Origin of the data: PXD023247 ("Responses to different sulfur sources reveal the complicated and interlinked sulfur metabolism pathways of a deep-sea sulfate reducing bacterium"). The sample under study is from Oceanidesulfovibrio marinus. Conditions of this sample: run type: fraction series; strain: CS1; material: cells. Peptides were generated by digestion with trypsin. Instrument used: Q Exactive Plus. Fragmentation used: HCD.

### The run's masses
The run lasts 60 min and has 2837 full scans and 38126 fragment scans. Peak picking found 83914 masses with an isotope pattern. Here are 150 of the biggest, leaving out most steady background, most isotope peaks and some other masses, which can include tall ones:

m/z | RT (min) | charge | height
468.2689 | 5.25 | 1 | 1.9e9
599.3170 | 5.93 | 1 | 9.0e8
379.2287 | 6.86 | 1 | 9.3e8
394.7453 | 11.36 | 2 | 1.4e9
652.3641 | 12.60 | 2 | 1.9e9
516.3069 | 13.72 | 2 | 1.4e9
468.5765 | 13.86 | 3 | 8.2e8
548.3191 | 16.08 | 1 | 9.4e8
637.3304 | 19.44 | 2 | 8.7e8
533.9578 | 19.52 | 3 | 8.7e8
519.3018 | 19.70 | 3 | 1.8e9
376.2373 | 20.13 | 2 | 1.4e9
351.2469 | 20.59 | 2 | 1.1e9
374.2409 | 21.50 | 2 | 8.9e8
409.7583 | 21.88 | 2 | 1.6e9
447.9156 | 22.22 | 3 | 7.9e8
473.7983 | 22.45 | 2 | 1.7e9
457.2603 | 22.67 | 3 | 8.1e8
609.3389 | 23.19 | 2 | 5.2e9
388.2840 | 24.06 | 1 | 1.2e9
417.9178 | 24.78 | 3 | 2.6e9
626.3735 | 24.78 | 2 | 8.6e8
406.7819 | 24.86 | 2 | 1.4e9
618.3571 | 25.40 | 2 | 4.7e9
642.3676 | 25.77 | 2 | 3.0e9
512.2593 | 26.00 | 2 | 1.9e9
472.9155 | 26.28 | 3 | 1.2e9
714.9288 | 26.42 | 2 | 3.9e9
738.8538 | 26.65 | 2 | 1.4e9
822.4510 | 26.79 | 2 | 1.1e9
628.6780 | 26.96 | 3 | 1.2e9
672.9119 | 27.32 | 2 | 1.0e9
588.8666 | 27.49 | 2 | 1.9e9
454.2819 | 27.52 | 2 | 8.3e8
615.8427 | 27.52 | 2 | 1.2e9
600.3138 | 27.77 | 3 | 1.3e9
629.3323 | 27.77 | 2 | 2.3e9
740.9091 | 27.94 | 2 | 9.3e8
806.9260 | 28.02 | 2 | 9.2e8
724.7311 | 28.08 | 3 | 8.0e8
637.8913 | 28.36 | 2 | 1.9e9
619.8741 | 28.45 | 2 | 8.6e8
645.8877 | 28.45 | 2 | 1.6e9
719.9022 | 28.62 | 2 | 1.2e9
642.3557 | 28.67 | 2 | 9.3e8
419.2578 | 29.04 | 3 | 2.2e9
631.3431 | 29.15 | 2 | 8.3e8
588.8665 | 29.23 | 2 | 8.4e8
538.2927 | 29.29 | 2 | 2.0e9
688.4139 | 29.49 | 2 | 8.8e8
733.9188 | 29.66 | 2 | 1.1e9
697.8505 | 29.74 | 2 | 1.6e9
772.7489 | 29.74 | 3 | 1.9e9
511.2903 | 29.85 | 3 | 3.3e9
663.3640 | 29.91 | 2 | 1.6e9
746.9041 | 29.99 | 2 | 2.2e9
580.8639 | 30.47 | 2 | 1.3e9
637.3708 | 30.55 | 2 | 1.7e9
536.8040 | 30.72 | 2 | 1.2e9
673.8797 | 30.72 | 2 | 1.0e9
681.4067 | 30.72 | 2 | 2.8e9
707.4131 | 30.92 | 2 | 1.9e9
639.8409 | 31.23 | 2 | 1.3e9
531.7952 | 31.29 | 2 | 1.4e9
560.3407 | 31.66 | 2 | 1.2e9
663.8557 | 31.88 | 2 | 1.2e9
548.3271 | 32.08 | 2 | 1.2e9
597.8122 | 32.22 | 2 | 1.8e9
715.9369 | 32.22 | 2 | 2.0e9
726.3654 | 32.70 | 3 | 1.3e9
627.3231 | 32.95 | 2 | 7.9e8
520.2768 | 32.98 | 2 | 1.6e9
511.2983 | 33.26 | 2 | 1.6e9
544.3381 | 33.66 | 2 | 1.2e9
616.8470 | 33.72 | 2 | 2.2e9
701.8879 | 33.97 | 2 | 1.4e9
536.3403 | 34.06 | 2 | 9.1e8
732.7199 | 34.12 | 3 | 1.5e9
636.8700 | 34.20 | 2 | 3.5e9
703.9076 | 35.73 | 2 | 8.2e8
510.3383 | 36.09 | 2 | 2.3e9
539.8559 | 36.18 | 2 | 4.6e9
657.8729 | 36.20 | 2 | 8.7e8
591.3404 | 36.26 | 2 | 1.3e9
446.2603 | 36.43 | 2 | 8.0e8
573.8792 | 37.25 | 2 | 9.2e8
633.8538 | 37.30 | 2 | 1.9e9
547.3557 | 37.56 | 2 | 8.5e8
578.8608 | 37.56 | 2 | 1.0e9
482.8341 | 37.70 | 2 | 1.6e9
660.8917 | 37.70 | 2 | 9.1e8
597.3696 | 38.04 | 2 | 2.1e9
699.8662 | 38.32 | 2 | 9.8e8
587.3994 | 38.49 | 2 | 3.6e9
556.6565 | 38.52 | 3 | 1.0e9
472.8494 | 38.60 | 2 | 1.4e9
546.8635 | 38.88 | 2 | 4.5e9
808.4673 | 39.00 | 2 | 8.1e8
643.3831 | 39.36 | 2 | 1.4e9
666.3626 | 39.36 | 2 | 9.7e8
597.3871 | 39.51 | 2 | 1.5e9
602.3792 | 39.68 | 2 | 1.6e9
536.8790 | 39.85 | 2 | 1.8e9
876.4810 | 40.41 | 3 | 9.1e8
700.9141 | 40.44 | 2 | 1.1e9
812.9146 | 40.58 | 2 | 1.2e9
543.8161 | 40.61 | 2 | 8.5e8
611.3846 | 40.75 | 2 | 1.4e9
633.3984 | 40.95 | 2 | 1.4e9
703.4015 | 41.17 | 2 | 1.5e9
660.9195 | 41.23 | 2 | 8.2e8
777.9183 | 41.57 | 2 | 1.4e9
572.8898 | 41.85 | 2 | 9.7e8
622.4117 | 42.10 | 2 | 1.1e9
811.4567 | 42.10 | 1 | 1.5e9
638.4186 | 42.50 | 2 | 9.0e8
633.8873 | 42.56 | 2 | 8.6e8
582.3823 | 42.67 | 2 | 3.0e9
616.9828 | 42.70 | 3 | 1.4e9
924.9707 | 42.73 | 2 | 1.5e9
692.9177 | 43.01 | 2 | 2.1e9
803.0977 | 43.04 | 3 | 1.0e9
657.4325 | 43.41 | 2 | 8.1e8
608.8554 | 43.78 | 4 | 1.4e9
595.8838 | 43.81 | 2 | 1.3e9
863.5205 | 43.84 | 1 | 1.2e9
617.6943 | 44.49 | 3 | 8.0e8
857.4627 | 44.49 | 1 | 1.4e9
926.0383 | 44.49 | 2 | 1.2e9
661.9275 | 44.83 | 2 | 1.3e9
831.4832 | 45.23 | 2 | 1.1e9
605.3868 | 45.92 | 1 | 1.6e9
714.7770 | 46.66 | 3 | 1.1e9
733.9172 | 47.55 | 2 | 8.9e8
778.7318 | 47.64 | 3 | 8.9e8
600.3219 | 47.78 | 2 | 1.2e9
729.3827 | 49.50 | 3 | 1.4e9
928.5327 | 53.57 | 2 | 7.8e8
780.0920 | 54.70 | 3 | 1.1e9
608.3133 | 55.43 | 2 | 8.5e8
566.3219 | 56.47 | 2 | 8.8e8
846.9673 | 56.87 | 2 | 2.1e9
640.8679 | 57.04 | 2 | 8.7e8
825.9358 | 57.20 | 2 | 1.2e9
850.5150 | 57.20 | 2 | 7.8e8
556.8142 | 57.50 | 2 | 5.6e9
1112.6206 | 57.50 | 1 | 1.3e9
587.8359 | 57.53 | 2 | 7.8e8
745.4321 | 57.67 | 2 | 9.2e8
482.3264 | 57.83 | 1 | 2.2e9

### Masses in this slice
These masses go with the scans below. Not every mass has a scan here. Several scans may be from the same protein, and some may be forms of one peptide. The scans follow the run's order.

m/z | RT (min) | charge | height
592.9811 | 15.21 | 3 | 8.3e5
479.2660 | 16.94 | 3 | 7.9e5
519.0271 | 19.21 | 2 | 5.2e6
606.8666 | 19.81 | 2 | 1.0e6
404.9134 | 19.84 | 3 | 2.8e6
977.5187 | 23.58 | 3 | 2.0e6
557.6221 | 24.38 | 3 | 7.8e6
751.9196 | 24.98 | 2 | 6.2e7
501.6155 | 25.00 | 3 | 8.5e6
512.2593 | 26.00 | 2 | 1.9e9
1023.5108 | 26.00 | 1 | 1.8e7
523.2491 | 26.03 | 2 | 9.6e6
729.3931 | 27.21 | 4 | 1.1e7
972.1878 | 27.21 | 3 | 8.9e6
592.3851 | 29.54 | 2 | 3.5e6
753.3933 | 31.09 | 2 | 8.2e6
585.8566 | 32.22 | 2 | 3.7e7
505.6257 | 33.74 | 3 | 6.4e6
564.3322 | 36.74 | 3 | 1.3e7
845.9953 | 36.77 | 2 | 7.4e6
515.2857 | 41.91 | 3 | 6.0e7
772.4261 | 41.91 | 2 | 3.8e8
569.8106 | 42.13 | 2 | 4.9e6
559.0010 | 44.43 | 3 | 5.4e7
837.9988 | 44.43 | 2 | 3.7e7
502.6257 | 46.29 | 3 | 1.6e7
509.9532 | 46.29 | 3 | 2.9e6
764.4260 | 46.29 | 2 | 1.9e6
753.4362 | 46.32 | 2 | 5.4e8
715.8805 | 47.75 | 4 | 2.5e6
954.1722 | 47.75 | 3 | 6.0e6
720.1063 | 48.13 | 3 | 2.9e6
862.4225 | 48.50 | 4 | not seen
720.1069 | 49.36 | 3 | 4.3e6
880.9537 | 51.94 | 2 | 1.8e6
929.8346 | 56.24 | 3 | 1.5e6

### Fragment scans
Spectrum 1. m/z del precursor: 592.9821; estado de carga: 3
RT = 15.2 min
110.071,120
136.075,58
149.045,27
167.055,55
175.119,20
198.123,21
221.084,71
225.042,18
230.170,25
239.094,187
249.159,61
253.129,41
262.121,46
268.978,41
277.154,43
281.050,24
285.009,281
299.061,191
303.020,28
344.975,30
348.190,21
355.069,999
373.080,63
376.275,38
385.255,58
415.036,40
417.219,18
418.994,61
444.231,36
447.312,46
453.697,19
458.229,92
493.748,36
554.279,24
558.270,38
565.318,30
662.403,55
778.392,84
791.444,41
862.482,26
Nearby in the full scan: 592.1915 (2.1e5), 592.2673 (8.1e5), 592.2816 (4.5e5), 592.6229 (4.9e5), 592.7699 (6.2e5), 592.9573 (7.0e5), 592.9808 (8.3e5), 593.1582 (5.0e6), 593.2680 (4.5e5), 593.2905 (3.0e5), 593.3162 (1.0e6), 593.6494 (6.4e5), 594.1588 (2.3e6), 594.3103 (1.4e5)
Rank 1: (+229.16)-QASFDHAESQAK(+229.16)
Certainty: 0.99
Matched peaks: 110.071 = Imm-H, 230.170 = intact tag, 376.275 = y1, 447.312 = y2, 458.229 = b6++, 493.748 = b7++, 558.270 = b8++, 662.403 = y4, 778.392 = b5, 791.444 = y5, 862.482 = y6

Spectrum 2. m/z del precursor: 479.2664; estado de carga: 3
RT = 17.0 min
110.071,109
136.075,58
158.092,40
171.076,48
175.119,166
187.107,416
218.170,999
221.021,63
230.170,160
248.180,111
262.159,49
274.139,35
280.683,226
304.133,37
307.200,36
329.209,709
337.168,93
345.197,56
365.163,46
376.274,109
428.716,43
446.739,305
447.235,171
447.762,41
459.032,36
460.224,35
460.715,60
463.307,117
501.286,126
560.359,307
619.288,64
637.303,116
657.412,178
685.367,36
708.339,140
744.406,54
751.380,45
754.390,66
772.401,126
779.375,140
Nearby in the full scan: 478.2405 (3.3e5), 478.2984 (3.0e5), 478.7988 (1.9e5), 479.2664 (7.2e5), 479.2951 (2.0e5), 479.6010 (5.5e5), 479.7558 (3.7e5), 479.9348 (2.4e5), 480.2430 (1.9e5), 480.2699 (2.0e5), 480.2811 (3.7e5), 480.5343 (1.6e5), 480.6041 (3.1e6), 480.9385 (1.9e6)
Rank 1: (+229.16)-EYDAAPPSK(+229.16)
Certainty: 0.99
Matched peaks: 136.075 = Imm-Y, 230.170 = intact tag, 280.683 = y3++, 329.209 = y4++, 376.274 = y1, 463.307 = y2, 560.359 = y3, 619.288 = b3-H2O, 637.303 = b3, 657.412 = y4, 708.339 = b4, 751.380 = a5, 779.375 = b5

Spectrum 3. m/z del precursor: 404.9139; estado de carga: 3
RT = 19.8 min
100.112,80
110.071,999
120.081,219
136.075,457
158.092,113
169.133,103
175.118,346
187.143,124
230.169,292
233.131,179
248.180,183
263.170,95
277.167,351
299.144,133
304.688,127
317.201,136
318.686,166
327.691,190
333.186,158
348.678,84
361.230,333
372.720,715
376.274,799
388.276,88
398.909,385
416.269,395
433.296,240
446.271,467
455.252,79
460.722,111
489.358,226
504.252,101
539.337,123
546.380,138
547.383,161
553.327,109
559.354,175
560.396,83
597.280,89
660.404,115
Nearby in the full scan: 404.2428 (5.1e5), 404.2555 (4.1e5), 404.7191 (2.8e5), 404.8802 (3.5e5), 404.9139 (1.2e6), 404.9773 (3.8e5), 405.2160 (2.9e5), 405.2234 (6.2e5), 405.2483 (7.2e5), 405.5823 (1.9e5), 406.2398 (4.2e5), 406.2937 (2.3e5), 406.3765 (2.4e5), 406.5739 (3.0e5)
Rank 1: (+229.16)-SVHTILASR
Certainty: 0.99
Matched peaks: 110.071 = Imm-H, 158.092 = y1-NH3, 175.118 = y1, 230.169 = intact tag, 277.167 = b3++, 317.201 = b1, 318.686 = b4-H2O++, 327.691 = b4++, 333.186 = y3, 388.276 = a2, 398.909 = parent-H2O+++, 416.269 = b2, 446.271 = y4, 553.327 = b3, 559.354 = y5, 660.404 = y6

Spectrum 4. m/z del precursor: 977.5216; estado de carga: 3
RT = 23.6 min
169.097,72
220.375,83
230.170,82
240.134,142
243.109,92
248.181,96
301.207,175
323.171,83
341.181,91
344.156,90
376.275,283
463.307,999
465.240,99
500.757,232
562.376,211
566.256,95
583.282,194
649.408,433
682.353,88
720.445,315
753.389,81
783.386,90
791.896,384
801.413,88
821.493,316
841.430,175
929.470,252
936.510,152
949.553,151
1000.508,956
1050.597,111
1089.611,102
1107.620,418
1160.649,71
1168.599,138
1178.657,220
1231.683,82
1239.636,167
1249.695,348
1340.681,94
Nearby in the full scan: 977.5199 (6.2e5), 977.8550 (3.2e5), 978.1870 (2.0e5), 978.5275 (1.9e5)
Rank 1: (+229.16)-APM(+15.99)QQQAPAATNQVAAGTQTASVSK(+229.16)
Certainty: 0.99
Matched peaks: 169.097 = internal AP, 230.170 = intact tag, 240.134 = internal APA, 243.109 = internal NQ, 301.207 = b1, 341.181 = internal PAAT, 344.156 = internal TNQ, 376.275 = y1, 463.307 = y2, 562.376 = y3, 583.282 = internal PAATNQ, 649.408 = y4, 720.445 = y5, 801.413 = b5, 821.493 = y6, 929.470 = b6, 936.510 = b7-CH4SO, 949.553 = y7, 1000.508 = b7, 1050.597 = y8, 1089.611 = y9-H2O, 1107.620 = y9, 1160.649 = y10-H2O, 1168.599 = b9, 1178.657 = y10, 1231.683 = y11-H2O, 1239.636 = b10, 1249.695 = y11, 1340.681 = b11

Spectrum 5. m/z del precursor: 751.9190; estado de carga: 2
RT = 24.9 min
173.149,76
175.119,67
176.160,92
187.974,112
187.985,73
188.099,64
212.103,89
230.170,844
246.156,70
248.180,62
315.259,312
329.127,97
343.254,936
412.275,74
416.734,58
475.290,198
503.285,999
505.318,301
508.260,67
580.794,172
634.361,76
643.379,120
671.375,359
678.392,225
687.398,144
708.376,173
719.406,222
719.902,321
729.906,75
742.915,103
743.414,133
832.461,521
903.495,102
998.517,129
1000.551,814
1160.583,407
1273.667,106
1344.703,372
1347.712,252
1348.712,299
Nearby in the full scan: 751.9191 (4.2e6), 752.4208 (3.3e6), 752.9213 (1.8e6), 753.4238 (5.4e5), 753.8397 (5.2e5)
Rank 1: (+229.16)-LC(+57.02)PAPTEK(+229.16)E
Certainty: 0.99
Matched peaks: 230.170 = intact tag, 315.259 = a1, 329.127 = internal C(+57.02)PA, 343.254 = b1, 416.734 = y5++, 475.290 = a2, 503.285 = b2, 505.318 = y2, 580.794 = y8++, 634.361 = y3, 643.379 = a4, 671.375 = b4, 678.392 = b8++, 742.915 = parent-H2O++, 743.414 = parent-H2O++ iso1, 832.461 = y5, 903.495 = y6, 998.517 = b7, 1000.551 = y7, 1160.583 = y8

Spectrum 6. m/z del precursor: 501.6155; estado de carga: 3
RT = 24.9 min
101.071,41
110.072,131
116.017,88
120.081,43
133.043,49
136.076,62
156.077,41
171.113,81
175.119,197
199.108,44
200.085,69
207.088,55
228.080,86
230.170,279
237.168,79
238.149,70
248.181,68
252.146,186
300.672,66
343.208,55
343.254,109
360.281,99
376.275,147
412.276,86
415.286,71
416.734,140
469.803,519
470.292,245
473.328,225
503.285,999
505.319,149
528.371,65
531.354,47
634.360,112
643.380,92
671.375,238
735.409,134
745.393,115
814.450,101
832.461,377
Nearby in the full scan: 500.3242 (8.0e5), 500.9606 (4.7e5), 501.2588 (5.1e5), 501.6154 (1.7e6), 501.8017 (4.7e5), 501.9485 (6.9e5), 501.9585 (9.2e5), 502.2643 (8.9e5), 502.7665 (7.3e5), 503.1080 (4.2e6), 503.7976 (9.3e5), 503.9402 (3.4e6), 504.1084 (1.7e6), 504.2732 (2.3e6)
The same neutral mass as scan 5, at another charge and at about the same time. Recurring here: that scan's b1, b2, b4, y2, y3, y5 and y5++.
Rank 1: (+229.16)-LC(+57.02)PAPTEK(+229.16)E
Certainty: 0.99
Matched peaks: 133.043 = Imm-C(cam), 171.113 = internal PT-CO, 199.108 = internal PT, 230.170 = intact tag, 343.254 = b1, 416.734 = y5++, 503.285 = b2, 505.319 = y2, 634.360 = y3, 643.380 = a4, 671.375 = b4, 735.409 = y4, 814.450 = y5-H2O, 832.461 = y5

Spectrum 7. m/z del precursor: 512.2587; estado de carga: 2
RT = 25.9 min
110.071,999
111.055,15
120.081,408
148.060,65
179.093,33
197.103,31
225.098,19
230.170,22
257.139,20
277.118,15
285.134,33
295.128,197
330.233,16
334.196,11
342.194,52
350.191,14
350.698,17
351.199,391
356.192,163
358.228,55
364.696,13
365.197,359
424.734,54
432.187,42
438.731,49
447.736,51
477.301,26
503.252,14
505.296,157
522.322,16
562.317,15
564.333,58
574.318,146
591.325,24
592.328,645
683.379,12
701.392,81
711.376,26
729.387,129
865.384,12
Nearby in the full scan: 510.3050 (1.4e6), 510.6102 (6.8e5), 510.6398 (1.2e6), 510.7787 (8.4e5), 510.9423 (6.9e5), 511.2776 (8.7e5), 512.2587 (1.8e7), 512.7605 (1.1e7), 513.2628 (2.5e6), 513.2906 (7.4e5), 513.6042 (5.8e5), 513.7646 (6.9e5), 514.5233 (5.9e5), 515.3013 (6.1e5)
Rank 1: (+229.16)-GAFSHFE
Certainty: 0.98
Matched peaks: 110.071 = Imm-H, 120.081 = Imm-F, 148.060 = y1, 197.103 = internal SH-CO, 225.098 = internal SH, 230.170 = intact tag, 257.139 = internal HF-CO, 277.118 = y2-H2O, 285.134 = internal HF, 295.128 = y2, 330.233 = a2, 356.192 = b5-H2O++, 358.228 = b2, 365.197 = b5++, 432.187 = y3, 438.731 = b6++, 477.301 = a3, 503.252 = parent-H2O++, 505.296 = b3, 564.333 = a4, 574.318 = b4-H2O, 592.328 = b4, 701.392 = a5, 711.376 = b5-H2O, 729.387 = b5

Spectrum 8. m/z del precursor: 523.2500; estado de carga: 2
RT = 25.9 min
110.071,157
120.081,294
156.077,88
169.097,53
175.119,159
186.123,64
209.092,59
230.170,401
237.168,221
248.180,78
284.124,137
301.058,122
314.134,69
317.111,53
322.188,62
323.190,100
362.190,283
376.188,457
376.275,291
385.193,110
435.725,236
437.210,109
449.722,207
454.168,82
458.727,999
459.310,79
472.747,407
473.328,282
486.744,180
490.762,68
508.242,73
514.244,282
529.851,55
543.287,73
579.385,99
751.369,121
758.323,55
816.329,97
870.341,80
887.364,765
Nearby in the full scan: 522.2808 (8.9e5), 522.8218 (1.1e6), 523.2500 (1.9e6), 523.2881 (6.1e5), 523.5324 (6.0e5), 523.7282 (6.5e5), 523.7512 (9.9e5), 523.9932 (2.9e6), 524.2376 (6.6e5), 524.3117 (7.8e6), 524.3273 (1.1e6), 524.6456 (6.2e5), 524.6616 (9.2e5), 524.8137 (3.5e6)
Rank 1: no confident match

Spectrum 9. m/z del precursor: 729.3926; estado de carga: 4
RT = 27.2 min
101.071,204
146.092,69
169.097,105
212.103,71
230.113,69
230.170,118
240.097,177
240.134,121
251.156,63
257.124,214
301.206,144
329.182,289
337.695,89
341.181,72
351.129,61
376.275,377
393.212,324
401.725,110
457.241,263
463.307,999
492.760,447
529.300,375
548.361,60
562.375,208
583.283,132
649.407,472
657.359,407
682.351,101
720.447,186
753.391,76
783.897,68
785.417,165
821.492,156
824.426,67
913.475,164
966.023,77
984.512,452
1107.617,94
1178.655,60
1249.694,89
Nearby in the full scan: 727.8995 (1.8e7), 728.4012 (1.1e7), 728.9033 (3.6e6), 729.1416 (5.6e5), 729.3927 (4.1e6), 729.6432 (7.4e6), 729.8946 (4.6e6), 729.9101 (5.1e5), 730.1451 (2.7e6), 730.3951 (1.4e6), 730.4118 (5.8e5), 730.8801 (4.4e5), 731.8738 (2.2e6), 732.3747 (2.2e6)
Relative to scan 4, this peptide measures about 16.00 Da lighter. Shared peaks include scan 4's y2, y3, y4, y5, y6, y9, y10 and y11. Moved by the same mass: that scan's b5 to 785.417, b6 to 913.475, b7 to 984.512.
Rank 1: (+229.16)-APMQQQAPAATNQVAAGTQTASVSK(+229.16)
Certainty: 0.99
Matched peaks: 101.071 = Imm-Q, 169.097 = internal AP, 212.103 = internal TQ-H2O, 230.113 = internal TQ, 230.170 = intact tag, 240.134 = internal APA, 257.124 = internal QQ, 301.206 = b1, 341.181 = internal PAAT, 376.275 = y1, 463.307 = y2, 529.300 = b3, 562.375 = y3, 583.283 = internal PAATNQ, 649.407 = y4, 657.359 = b4, 720.447 = y5, 785.417 = b5, 821.492 = y6, 913.475 = b6, 966.023 = y18++, 984.512 = b7, 1107.617 = y9, 1178.655 = y10, 1249.694 = y11

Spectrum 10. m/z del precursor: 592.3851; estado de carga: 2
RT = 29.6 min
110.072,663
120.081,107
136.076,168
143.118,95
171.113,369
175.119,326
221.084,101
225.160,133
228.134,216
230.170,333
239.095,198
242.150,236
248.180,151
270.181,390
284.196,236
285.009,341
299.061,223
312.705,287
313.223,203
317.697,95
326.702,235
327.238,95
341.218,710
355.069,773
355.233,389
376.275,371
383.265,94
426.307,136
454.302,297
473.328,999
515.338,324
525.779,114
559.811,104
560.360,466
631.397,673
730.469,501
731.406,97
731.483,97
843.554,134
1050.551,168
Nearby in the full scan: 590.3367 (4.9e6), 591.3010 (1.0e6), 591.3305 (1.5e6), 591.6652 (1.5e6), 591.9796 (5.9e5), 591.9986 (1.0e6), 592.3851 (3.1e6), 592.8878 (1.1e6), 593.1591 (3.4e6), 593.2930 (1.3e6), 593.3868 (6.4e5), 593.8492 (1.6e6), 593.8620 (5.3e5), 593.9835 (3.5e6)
Rank 1: VAVAIVASPK(+229.16)
Certainty: 0.99
Matched peaks: 143.118 = a2, 171.113 = b2, 230.170 = intact tag, 242.150 = internal AVA, 270.181 = b3, 284.196 = internal VAI, 313.223 = a4, 341.218 = b4, 355.233 = internal AVAI, 376.275 = y1, 383.265 = internal VAIV, 426.307 = a5, 454.302 = b5, 473.328 = y2, 560.360 = y3, 631.397 = y4, 730.469 = y5, 843.554 = y6

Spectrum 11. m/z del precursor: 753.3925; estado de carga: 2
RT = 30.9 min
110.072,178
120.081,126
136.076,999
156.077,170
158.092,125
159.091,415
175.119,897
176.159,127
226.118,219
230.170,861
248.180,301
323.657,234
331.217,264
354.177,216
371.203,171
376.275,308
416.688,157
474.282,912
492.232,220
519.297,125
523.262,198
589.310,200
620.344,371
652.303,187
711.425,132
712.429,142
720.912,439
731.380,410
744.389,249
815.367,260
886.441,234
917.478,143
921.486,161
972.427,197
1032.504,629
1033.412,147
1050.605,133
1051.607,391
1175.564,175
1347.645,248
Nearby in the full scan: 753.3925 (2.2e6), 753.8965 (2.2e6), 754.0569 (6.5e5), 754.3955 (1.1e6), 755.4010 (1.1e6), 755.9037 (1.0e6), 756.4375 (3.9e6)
Rank 1: (+229.16)-TSTTPAEDWIR
Certainty: 0.99
Matched peaks: 158.092 = y1-NH3, 159.091 = Imm-W, 175.119 = y1, 230.170 = intact tag, 331.217 = b1, 474.282 = y3, 519.297 = b3, 589.310 = y4, 620.344 = b4, 744.389 = parent-H2O++, 886.441 = y7, 917.478 = b7, 1032.504 = b8, 1175.564 = y10

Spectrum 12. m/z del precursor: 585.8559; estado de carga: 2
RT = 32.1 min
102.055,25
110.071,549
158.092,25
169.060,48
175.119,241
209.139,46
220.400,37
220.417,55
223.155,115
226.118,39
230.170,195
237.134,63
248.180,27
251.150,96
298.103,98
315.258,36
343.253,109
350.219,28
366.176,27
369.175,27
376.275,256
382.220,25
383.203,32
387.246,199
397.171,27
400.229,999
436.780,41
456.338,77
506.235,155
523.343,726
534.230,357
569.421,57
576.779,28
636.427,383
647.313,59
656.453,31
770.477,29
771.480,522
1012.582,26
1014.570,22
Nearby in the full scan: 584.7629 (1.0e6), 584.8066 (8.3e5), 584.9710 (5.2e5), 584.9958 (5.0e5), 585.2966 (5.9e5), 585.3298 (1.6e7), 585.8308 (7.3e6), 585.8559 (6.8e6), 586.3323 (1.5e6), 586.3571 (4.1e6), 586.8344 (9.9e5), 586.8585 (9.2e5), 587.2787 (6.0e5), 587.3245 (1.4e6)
Rank 1: (+229.16)-LLISDPQR
Certainty: 0.99
Matched peaks: 158.092 = y1-NH3, 175.119 = y1, 230.170 = intact tag, 315.258 = a1, 343.253 = b1, 382.220 = y3-H2O, 383.203 = y3-NH3, 400.229 = y3, 456.338 = b2, 569.421 = b3, 656.453 = b4, 771.480 = b5

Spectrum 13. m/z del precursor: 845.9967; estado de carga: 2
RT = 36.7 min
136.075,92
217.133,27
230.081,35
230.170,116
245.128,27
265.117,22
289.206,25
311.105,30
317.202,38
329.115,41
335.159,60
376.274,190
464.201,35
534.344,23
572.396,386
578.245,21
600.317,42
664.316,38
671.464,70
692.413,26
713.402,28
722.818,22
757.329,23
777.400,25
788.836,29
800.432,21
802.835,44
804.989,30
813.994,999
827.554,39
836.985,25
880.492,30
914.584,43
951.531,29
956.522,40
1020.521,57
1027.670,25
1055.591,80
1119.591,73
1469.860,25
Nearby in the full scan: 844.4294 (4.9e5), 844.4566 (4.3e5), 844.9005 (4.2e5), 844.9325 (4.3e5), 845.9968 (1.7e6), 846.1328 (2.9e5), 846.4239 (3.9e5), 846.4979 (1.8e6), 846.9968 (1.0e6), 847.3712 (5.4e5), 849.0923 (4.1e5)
Rank 1: (+229.16)-SM(+15.99)AELSGVVPVK(+229.16)
Certainty: 0.99
Matched peaks: 230.170 = intact tag, 289.206 = a1, 317.202 = b1, 376.274 = y1, 572.396 = y3, 600.317 = b4-CH4SO, 664.316 = b4, 671.464 = y4, 713.402 = b5-CH4SO, 777.400 = b5, 800.432 = b6-CH4SO, 813.994 = parent-CH4SO++, 827.554 = y6, 836.985 = parent-H2O++, 914.584 = y7, 956.522 = b8-CH4SO, 1020.521 = b8, 1027.670 = y8, 1055.591 = b9-CH4SO, 1119.591 = b9

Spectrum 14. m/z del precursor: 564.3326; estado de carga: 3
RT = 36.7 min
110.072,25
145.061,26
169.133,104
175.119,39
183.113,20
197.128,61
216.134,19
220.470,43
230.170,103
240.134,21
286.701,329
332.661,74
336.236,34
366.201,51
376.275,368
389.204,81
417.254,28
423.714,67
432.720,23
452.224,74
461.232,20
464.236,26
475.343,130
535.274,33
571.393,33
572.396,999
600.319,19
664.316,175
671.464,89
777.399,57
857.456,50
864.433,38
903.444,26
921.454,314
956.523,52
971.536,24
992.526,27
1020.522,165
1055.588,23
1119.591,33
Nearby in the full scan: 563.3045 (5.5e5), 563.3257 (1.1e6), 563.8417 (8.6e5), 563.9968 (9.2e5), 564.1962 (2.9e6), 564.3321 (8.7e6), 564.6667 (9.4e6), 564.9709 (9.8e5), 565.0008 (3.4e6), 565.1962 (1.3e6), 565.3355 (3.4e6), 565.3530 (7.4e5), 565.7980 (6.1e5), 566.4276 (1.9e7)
The same neutral mass as scan 13, in a different charge state and at about the same time. Shared peaks include that scan's b4, b5, b8, b9, y1, y3 and y4.
Rank 1: (+229.16)-SM(+15.99)AELSGVVPVK(+229.16)
Certainty: 0.99
Matched peaks: 145.061 = internal SG, 169.133 = internal VP-CO, 197.128 = internal VP, 230.170 = intact tag, 286.701 = y3++, 336.236 = y4++, 376.275 = y1, 464.236 = b2, 475.343 = y2, 535.274 = b3, 572.396 = y3, 600.319 = b4-CH4SO, 664.316 = b4, 671.464 = y4, 777.399 = b5, 857.456 = b7-CH4SO, 864.433 = b6, 903.444 = b7-H2O, 921.454 = b7, 956.523 = b8-CH4SO, 992.526 = a8, 1020.522 = b8, 1055.588 = b9-CH4SO, 1119.591 = b9

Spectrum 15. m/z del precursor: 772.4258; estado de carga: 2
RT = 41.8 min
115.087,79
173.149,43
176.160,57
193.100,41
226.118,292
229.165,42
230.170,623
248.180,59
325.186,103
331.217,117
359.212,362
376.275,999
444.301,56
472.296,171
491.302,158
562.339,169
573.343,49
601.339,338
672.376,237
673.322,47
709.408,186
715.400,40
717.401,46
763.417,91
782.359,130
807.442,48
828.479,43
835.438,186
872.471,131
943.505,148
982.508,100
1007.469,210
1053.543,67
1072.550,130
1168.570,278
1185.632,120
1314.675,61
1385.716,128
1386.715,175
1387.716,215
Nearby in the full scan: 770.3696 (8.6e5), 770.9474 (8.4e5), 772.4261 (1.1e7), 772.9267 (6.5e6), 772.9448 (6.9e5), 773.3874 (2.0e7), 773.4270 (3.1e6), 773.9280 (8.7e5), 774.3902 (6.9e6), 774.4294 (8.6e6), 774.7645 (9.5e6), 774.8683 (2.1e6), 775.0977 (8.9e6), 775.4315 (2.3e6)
Rank 1: (+229.16)-ELEAYFADK(+229.16)
Certainty: 0.99
Matched peaks: 230.170 = intact tag, 331.217 = a1, 359.212 = b1, 376.275 = y1, 444.301 = a2, 472.296 = b2, 491.302 = y2, 562.339 = y3, 573.343 = a3, 601.339 = b3, 672.376 = b4, 709.408 = y4, 763.417 = parent-H2O++, 807.442 = a5, 835.438 = b5, 872.471 = y5, 943.505 = y6, 982.508 = b6, 1053.543 = b7, 1072.550 = y7, 1168.570 = b8, 1185.632 = y8

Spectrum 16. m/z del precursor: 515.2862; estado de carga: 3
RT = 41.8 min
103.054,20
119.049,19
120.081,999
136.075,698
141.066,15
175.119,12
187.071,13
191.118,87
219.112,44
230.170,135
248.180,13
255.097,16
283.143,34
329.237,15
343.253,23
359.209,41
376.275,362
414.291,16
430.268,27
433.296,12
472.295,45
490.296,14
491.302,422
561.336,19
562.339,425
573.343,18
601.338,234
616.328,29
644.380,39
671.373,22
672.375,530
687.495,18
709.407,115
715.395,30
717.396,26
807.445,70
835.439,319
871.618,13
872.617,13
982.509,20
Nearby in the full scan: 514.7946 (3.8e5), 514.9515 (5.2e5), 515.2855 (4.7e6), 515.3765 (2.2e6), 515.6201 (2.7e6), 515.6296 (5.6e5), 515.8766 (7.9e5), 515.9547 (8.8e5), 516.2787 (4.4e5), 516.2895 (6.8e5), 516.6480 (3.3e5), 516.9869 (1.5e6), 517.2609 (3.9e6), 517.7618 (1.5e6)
The same neutral mass as scan 15, at another charge and at about the same time. Shared peaks include scan 15's b3, b4, b5, b6, y1, y2, y3 and y4.
Rank 1: (+229.16)-ELEAYFADK(+229.16)
Certainty: 0.99
Matched peaks: 120.081 = Imm-F, 136.075 = Imm-Y, 187.071 = internal AD, 191.118 = internal FA-CO, 219.112 = internal FA, 230.170 = intact tag, 359.209 = b1, 376.275 = y1, 472.295 = b2, 491.302 = y2, 562.339 = y3, 573.343 = a3, 601.338 = b3, 644.380 = a4, 672.375 = b4, 709.407 = y4, 807.445 = a5, 835.439 = b5, 982.509 = b6

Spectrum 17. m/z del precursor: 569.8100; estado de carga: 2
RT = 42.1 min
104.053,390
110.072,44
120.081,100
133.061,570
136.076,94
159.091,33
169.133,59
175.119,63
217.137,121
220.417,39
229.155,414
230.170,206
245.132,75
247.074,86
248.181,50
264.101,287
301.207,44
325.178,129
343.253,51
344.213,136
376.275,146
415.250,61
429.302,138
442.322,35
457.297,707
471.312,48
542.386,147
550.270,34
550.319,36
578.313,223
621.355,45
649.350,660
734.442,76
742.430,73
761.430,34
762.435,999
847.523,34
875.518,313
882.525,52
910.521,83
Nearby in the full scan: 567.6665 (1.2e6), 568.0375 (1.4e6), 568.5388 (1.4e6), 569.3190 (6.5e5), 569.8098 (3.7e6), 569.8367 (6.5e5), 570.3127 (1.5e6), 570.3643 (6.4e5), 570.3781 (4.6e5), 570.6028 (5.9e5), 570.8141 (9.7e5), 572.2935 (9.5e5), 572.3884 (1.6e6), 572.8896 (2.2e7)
Rank 1: (+229.16)-ANYALLMN
Certainty: 0.99
Matched peaks: 104.053 = Imm-M, 133.061 = y1, 136.076 = Imm-Y, 217.137 = internal LM-CO, 230.170 = intact tag, 245.132 = internal LM, 247.074 = y2-NH3, 264.101 = y2, 301.207 = b1, 415.250 = b2, 550.319 = a3, 578.313 = b3, 621.355 = a4, 649.350 = b4, 734.442 = a5, 762.435 = b5, 847.523 = a6, 875.518 = b6

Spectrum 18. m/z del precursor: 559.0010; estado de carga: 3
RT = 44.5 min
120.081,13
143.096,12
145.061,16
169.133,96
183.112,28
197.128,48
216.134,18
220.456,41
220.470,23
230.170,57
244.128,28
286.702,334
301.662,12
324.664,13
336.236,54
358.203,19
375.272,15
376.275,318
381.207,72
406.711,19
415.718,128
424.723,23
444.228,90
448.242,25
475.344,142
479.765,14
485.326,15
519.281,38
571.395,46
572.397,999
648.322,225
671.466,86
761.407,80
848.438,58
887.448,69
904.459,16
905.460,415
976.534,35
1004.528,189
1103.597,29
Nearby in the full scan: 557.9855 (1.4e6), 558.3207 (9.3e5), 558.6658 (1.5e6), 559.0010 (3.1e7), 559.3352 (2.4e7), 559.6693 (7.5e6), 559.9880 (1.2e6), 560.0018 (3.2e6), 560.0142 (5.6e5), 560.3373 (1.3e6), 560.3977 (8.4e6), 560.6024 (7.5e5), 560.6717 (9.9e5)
Relative to scan 14, this peptide measures about 15.99 Da lighter. Shared peaks include scan 14's y1, y2, y3, y3++, y4 and y4++. Shifted by that mass: that scan's b2 to 448.242, b3 to 519.281, b4 to 648.322, b5 to 761.407, b6 to 848.438.
Rank 1: (+229.16)-SMAELSGVVPVK(+229.16)
Certainty: 0.99
Matched peaks: 145.061 = internal SG, 169.133 = internal VP-CO, 197.128 = internal VP, 230.170 = intact tag, 244.128 = internal SGV, 286.702 = y3++, 336.236 = y4++, 376.275 = y1, 448.242 = b2, 475.344 = y2, 519.281 = b3, 572.397 = y3, 648.322 = b4, 671.466 = y4, 761.407 = b5, 848.438 = b6, 887.448 = b7-H2O, 905.460 = b7, 976.534 = a8, 1004.528 = b8, 1103.597 = b9

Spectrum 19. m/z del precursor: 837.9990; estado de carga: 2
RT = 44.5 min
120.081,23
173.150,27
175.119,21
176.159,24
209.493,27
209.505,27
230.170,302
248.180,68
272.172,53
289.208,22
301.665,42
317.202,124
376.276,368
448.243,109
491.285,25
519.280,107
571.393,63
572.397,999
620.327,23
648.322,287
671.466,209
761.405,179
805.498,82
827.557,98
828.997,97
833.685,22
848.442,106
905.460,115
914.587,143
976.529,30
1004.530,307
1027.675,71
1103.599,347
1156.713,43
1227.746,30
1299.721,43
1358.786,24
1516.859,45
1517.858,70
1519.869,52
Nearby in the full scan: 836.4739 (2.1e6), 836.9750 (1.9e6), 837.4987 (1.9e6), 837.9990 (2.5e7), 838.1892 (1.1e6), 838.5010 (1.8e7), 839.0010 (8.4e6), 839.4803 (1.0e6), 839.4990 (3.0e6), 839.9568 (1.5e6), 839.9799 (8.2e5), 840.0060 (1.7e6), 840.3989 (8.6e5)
The same neutral mass as scan 18, in a different charge state and at about the same time. Shared peaks include that scan's b5, b6, b7, b8, b9, y1, y3 and y4.
Rank 1: (+229.16)-SMAELSGVVPVK(+229.16)
Certainty: 0.99
Matched peaks: 230.170 = intact tag, 289.208 = a1, 317.202 = b1, 376.276 = y1, 448.243 = b2, 491.285 = a3, 519.280 = b3, 572.397 = y3, 620.327 = a4, 648.322 = b4, 671.466 = y4, 761.405 = b5, 827.557 = y6, 828.997 = parent-H2O++, 848.442 = b6, 905.460 = b7, 914.587 = y7, 976.529 = a8, 1004.530 = b8, 1027.675 = y8, 1103.599 = b9, 1156.713 = y9, 1227.746 = y10, 1299.721 = b11, 1358.786 = y11

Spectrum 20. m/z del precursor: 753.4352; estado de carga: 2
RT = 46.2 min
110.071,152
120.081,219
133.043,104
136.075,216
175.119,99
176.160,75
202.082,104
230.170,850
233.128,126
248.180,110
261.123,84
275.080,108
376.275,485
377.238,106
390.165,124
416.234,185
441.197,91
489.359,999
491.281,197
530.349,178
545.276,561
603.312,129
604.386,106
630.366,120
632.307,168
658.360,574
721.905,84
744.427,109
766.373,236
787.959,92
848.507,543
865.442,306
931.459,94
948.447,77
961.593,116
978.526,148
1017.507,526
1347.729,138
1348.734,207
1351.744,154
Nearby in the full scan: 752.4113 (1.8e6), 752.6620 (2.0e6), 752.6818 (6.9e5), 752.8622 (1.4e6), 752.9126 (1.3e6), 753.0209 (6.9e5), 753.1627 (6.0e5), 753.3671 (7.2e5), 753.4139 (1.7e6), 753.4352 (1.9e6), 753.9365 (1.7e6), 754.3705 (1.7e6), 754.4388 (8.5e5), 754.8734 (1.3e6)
Rank 1: (+229.16)-GEELPFDLK(+229.16)
Certainty: 0.99
Matched peaks: 120.081 = Imm-F, 230.170 = intact tag, 376.275 = y1, 416.234 = b2, 489.359 = y2, 545.276 = b3, 604.386 = y3, 630.366 = a4, 658.360 = b4, 744.427 = parent-H2O++, 848.507 = y5, 961.593 = y6, 1017.507 = b7

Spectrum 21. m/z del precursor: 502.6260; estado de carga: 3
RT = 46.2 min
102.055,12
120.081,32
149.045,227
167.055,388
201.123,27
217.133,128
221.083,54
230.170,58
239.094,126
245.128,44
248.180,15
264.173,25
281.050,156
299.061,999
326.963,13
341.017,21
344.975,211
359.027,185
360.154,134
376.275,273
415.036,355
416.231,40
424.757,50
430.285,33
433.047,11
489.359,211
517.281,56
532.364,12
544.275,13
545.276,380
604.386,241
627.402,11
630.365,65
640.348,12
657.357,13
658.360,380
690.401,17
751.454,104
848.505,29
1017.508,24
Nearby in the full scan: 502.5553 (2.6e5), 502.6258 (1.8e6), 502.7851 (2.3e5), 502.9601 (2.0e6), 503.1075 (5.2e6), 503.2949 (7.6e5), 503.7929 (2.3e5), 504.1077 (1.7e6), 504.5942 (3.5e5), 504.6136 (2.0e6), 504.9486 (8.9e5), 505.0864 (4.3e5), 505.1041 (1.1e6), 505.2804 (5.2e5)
Same neutral mass as scan 20, in a different charge state and at about the same time. Shared peaks include that scan's b2, b3, b4, b7, y1, y2, y3 and y5.
Rank 1: (+229.16)-GEELPFDLK(+229.16)
Certainty: 0.99
Matched peaks: 102.055 = Imm-E, 120.081 = Imm-F, 230.170 = intact tag, 360.154 = internal PFD, 376.275 = y1, 416.231 = b2, 424.757 = y5++, 489.359 = y2, 517.281 = a3, 545.276 = b3, 604.386 = y3, 630.365 = a4, 640.348 = b4-H2O, 658.360 = b4, 751.454 = y4, 848.505 = y5, 1017.508 = b7

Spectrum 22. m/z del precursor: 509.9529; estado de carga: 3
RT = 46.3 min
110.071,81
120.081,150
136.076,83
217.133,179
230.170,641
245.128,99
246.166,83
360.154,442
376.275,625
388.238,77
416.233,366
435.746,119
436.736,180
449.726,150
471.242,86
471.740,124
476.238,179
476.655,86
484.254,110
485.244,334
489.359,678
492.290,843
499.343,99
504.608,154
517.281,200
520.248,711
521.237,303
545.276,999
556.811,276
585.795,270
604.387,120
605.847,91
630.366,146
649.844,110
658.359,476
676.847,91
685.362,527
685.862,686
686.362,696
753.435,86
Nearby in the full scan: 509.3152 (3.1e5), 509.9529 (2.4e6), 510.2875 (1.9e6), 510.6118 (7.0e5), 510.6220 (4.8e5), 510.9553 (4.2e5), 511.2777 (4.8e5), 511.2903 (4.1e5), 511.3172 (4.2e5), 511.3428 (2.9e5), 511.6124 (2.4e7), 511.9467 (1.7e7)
Compared with scan 21, the neutral mass is about 21.98 Da heavier. Recurring here: that scan's b2, b3, b4, y1 and y2. Shifted by that mass, divided by the ion's charge: that scan's y5++ to 435.746.
Rank 1: (+229.16)-GEELPFDLK(+229.16) and a sodium ion in place of a proton (+21.982 Da), position not fixed by the fragments
Certainty: 0.90
Matched peaks: 120.081 = Imm-F, 217.133 = internal PF-CO, 230.170 = intact tag, 245.128 = internal PF, 376.275 = y1, 388.238 = a2, 416.233 = b2, 435.746 = y5++, 489.359 = y2, 492.290 = y6++, 517.281 = a3, 545.276 = b3, 556.811 = y7++, 630.366 = a4, 658.359 = b4

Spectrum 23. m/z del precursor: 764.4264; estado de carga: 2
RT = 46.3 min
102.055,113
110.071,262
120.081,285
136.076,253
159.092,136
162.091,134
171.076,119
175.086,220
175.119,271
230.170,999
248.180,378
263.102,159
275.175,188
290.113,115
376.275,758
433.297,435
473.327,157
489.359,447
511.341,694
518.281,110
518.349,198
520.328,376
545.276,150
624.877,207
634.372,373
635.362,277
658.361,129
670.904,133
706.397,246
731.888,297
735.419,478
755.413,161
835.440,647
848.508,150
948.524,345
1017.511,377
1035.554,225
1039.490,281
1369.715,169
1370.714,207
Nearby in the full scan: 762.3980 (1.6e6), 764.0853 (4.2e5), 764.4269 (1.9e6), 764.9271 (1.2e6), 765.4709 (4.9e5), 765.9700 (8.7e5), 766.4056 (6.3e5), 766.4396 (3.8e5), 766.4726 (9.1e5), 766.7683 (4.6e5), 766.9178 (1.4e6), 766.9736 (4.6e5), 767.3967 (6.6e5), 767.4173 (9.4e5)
Same neutral mass as scan 22, in a different charge state and at about the same time. Shared peaks include that scan's b3, b4, y1 and y2.
Rank 1: (+229.16)-GEELPFDLK(+229.16), carrying a sodium ion in place of a proton (+21.982 Da) at an undetermined site
Certainty: 0.90
Matched peaks: 102.055 = Imm-E, 120.081 = Imm-F, 230.170 = intact tag, 376.275 = y1, 489.359 = y2, 545.276 = b3, 658.361 = b4, 755.413 = b5, 1039.490 = b7

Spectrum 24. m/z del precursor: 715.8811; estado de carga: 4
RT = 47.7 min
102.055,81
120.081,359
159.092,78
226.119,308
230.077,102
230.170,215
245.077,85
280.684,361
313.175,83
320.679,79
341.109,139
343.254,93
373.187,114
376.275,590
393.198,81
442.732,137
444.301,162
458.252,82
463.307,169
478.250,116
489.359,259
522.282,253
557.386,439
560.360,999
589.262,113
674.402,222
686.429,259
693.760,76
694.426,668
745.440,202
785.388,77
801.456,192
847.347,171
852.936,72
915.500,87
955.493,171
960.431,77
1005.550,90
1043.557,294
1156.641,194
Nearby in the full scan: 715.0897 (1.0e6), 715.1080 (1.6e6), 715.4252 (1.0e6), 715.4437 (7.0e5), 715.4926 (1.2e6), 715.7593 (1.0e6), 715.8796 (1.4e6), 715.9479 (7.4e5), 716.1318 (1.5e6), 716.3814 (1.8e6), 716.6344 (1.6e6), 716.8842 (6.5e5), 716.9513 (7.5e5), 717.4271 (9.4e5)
Rank 1: (+229.16)-TLIEDNQLPQFTDEEIANPSK(+229.16)
Certainty: 0.99
Matched peaks: 102.055 = Imm-E, 120.081 = Imm-F, 226.119 = internal PQ, 230.077 = internal DN, 230.170 = intact tag, 245.077 = internal ED, 280.684 = y3++, 373.187 = internal PQF, 376.275 = y1, 444.301 = b2, 463.307 = y2, 557.386 = b3, 560.360 = y3, 589.262 = internal PQFTD, 674.402 = y4, 686.429 = b4, 745.440 = y5, 801.456 = b5, 852.936 = y13++, 915.500 = b6, 1043.557 = b7, 1156.641 = b8

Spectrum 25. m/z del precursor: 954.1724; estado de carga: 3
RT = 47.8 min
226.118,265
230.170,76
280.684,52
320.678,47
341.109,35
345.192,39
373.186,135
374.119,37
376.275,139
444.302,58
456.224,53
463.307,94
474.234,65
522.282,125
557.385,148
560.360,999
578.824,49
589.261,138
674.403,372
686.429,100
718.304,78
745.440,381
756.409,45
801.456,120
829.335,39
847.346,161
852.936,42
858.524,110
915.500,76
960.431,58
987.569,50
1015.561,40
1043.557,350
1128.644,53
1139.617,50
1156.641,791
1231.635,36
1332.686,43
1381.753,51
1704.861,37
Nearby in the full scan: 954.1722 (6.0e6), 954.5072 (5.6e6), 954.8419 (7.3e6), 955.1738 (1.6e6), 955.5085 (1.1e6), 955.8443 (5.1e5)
The same neutral mass as scan 24, in a different charge state and at about the same time. The peaks in common include that scan's b8, y1, y2, y3, y3++, y4, y5 and y13++.
Rank 1: (+229.16)-TLIEDNQLPQFTDEEIANPSK(+229.16)
Certainty: 0.99
Matched peaks: 226.118 = internal PQ, 230.170 = intact tag, 280.684 = y3++, 373.186 = internal PQF, 374.119 = internal DEE, 376.275 = y1, 444.302 = b2, 463.307 = y2, 474.234 = internal PQFT, 557.385 = b3, 560.360 = y3, 589.261 = internal PQFTD, 674.403 = y4, 686.429 = b4, 718.304 = internal PQFTDE, 745.440 = y5, 801.456 = b5, 852.936 = y13++, 858.524 = y6, 915.500 = b6, 987.569 = y7, 1015.561 = a7, 1043.557 = b7, 1128.644 = a8, 1139.617 = b8-NH3, 1156.641 = b8, 1231.635 = y9, 1332.686 = y10, 1381.753 = b10, 1704.861 = y13

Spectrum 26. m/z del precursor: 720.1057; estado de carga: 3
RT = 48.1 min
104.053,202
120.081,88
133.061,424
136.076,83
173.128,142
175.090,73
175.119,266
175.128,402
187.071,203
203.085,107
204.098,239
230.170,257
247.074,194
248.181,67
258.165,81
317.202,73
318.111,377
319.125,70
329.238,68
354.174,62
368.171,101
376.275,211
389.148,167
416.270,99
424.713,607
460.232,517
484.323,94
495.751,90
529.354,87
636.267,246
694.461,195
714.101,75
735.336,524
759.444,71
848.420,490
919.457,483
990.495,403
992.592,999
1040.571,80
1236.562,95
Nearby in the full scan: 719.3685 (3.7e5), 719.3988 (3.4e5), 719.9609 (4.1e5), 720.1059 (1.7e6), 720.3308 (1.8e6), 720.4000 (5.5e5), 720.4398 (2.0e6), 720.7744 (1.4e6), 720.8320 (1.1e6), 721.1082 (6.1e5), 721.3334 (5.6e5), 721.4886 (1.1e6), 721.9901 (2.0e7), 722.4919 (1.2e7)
Rank 1: unassigned

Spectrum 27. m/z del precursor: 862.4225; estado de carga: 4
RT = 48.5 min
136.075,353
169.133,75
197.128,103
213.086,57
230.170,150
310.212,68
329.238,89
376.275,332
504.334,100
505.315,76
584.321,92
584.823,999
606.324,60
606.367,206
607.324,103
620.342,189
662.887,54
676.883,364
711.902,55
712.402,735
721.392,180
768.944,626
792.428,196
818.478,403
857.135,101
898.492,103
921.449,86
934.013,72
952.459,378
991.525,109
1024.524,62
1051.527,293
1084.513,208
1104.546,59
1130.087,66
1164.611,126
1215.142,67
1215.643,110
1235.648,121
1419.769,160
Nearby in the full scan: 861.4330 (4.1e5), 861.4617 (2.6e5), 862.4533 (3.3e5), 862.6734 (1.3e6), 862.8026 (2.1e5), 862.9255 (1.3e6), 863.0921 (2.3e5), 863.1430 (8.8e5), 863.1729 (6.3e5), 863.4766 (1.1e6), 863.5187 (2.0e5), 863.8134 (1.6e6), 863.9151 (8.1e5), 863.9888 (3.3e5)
Rank 1: (+229.16)-IYDQDGYPVLVSYGQSGMGYAGDNYQK(+229.16)
Certainty: 0.60
Other candidates: something else, 0.40
Matched peaks: 136.075 = Imm-Y, 230.170 = intact tag, 376.275 = y1, 504.334 = y2, 921.449 = b6, 1024.524 = y7, 1084.513 = b7

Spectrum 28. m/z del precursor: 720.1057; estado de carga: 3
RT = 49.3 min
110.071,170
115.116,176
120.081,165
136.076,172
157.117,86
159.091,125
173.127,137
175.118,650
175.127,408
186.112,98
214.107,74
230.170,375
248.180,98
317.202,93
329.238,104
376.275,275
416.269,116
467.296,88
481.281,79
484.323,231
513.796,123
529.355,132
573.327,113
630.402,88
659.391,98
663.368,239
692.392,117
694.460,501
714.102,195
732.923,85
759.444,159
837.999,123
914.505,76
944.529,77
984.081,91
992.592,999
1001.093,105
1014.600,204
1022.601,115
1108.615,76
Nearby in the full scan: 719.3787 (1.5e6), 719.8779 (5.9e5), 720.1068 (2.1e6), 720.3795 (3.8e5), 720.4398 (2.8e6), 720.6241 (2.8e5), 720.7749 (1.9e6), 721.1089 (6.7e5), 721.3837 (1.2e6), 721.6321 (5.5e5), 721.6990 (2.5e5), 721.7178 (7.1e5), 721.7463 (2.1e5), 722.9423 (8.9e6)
Rank 1: unidentified

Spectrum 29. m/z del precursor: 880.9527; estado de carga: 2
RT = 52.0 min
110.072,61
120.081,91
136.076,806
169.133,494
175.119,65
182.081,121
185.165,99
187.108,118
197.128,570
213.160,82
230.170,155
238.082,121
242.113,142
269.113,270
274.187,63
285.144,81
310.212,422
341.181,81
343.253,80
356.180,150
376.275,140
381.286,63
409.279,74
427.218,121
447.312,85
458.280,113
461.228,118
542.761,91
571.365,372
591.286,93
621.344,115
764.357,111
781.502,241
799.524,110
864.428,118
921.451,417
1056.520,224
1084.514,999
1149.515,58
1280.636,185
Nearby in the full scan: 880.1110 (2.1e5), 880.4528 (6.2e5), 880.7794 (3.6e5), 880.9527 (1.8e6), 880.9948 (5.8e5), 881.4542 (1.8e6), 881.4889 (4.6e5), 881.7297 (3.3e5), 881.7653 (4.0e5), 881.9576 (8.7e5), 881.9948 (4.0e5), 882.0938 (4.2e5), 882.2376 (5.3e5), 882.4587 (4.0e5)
Rank 1: (+229.16)-IYDQDGYPVLVSY
Certainty: 0.99
Matched peaks: 136.076 = Imm-Y, 182.081 = y1, 230.170 = intact tag, 269.113 = y2, 310.212 = internal PVL, 343.253 = b1, 409.279 = internal PVLV, 621.344 = b3, 864.428 = b5, 921.451 = b6, 1056.520 = a7, 1084.514 = b7, 1280.636 = b9

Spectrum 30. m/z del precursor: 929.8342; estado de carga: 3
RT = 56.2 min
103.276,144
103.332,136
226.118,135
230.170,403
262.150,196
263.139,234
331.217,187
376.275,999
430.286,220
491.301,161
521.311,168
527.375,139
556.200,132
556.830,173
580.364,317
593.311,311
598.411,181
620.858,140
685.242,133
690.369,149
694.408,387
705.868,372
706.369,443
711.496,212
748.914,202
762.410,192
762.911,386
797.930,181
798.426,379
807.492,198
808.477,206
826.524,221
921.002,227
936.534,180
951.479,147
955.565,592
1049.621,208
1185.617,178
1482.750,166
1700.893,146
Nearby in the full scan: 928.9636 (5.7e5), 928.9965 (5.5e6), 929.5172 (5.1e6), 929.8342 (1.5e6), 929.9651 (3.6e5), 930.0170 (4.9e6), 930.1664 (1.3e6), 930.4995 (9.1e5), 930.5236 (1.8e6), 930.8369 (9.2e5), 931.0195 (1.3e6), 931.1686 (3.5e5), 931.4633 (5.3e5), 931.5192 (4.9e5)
Rank 1: (+229.16)-LALALDEPNDNDEVIELNGFK(+229.16)
Certainty: 0.99
Matched peaks: 230.170 = intact tag, 376.275 = y1, 527.375 = b3, 556.200 = internal PNDND, 580.364 = y3, 598.411 = b4, 685.242 = internal PNDNDE, 694.408 = y4, 711.496 = b5, 807.492 = y5, 826.524 = b6, 936.534 = y6, 955.565 = b7, 1049.621 = y7
Likely also present: (+229.16)-TVMENFVAFVDK(+229.16) (2+), giving 430.286 = b2, 491.301 = y2, 690.369 = b4, 808.477 = y5, 951.479 = b6, 1482.750 = b11

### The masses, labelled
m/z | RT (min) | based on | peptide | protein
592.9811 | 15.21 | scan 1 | (+229.16)-QASFDHAESQAK(+229.16) | DUF6844 domain-containing protein (A0ABX6NI89)
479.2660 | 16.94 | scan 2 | (+229.16)-EYDAAPPSK(+229.16) | DUF6844 domain-containing protein (A0ABX6NI89)
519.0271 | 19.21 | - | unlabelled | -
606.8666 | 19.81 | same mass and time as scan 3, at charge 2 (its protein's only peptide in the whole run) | (+229.16)-SVHTILASR | phoU (rests on one peptide)
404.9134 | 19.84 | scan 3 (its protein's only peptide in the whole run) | (+229.16)-SVHTILASR | phoU (rests on one peptide)
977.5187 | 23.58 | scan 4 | (+229.16)-APM(+15.99)QQQAPAATNQVAAGTQTASVSK(+229.16) | Sporulation related domain-containing protein (A0ABX6NE49)
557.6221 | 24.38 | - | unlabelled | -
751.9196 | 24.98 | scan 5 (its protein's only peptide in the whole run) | (+229.16)-LC(+57.02)PAPTEK(+229.16)E | Rrf2 family transcriptional regulator (A0A6P1ZJP3) (rests on one peptide)
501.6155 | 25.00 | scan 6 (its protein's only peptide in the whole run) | (+229.16)-LC(+57.02)PAPTEK(+229.16)E | Rrf2 family transcriptional regulator (A0A6P1ZJP3) (rests on one peptide)
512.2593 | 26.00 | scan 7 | (+229.16)-GAFSHFE | Sirohydrochlorin cobaltochelatase (A0ABX6NDZ4)
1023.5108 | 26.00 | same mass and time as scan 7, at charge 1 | (+229.16)-GAFSHFE | Sirohydrochlorin cobaltochelatase (A0ABX6NDZ4)
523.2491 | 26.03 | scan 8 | unlabelled | -
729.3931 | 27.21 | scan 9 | (+229.16)-APMQQQAPAATNQVAAGTQTASVSK(+229.16) | Sporulation related domain-containing protein (A0ABX6NE49)
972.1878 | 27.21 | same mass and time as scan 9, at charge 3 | (+229.16)-APMQQQAPAATNQVAAGTQTASVSK(+229.16) | Sporulation related domain-containing protein (A0ABX6NE49)
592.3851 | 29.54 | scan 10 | VAVAIVASPK(+229.16) | DUF6844 domain-containing protein (A0ABX6NI89)
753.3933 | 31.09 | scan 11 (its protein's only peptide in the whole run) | (+229.16)-TSTTPAEDWIR | histidine kinase (A0A6P1ZBP5) (rests on one peptide)
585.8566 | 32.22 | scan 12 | (+229.16)-LLISDPQR | Sporulation related domain-containing protein (A0ABX6NE49)
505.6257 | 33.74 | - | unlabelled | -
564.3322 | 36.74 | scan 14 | (+229.16)-SM(+15.99)AELSGVVPVK(+229.16) | DUF6844 domain-containing protein (A0ABX6NI89)
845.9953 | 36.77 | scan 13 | (+229.16)-SM(+15.99)AELSGVVPVK(+229.16) | DUF6844 domain-containing protein (A0ABX6NI89)
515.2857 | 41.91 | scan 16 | (+229.16)-ELEAYFADK(+229.16) | Adhesin (A0A6P1ZI98)
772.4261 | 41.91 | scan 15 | (+229.16)-ELEAYFADK(+229.16) | Adhesin (A0A6P1ZI98)
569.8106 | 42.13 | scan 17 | (+229.16)-ANYALLMN | DUF6844 domain-containing protein (A0ABX6NI89)
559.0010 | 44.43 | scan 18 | (+229.16)-SMAELSGVVPVK(+229.16) | DUF6844 domain-containing protein (A0ABX6NI89)
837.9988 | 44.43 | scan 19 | (+229.16)-SMAELSGVVPVK(+229.16) | DUF6844 domain-containing protein (A0ABX6NI89)
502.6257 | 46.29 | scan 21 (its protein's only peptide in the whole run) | (+229.16)-GEELPFDLK(+229.16) | Fe-S-containing hydro-lyase (A0A6P1ZCN0) (rests on one peptide)
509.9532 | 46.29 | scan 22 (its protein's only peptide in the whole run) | (+229.16)-GEELPFDLK(+229.16) and a sodium ion in place of a proton (+21.982 Da), position not fixed by the fragments | Fe-S-containing hydro-lyase (A0A6P1ZCN0) (rests on one peptide)
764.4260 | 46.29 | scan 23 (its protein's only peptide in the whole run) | (+229.16)-GEELPFDLK(+229.16) plus a sodium ion in place of a proton (+21.982 Da), site not determined | Fe-S-containing hydro-lyase (A0A6P1ZCN0) (rests on one peptide)
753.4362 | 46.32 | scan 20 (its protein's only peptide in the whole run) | (+229.16)-GEELPFDLK(+229.16) | Fe-S-containing hydro-lyase (A0A6P1ZCN0) (rests on one peptide)
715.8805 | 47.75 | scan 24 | (+229.16)-TLIEDNQLPQFTDEEIANPSK(+229.16) | DUF6844 domain-containing protein (A0ABX6NI89)
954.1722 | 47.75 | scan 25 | (+229.16)-TLIEDNQLPQFTDEEIANPSK(+229.16) | DUF6844 domain-containing protein (A0ABX6NI89)
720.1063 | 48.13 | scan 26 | unlabelled | -
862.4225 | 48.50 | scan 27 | (+229.16)-IYDQDGYPVLVSYGQSGMGYAGDNYQK(+229.16) (uncertain) | DUF6844 domain-containing protein (A0ABX6NI89), if the peptide is right
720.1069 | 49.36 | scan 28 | unlabelled | -
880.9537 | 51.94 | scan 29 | (+229.16)-IYDQDGYPVLVSY | DUF6844 domain-containing protein (A0ABX6NI89)
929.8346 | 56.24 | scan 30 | (+229.16)-LALALDEPNDNDEVIELNGFK(+229.16) | Adhesin (A0A6P1ZI98)

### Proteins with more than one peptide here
- Scans 1, 2, 10, 13, 14, 17, 18, 19, 24, 25 and 29: 7 peptides of DUF6844 domain-containing protein (E8L03_15725, A0ABX6NI89). These scans cover residues 248-268, 297-305, 322-333, 346-355, 402-414 and 434-453 of its 581 residues. Scan 27 may belong here too.
- Scans 4, 9 and 12: 2 peptides of Sporulation related domain-containing protein (E8L03_08030, A0ABX6NE49). These scans cover residues 276-300 and 387-394 of its 418 residues.
- Scans 15, 16 and 30: 2 peptides of Adhesin (DQK91_06585, A0A6P1ZI98). These scans cover residues 11-19 and 38-58 of its 105 residues.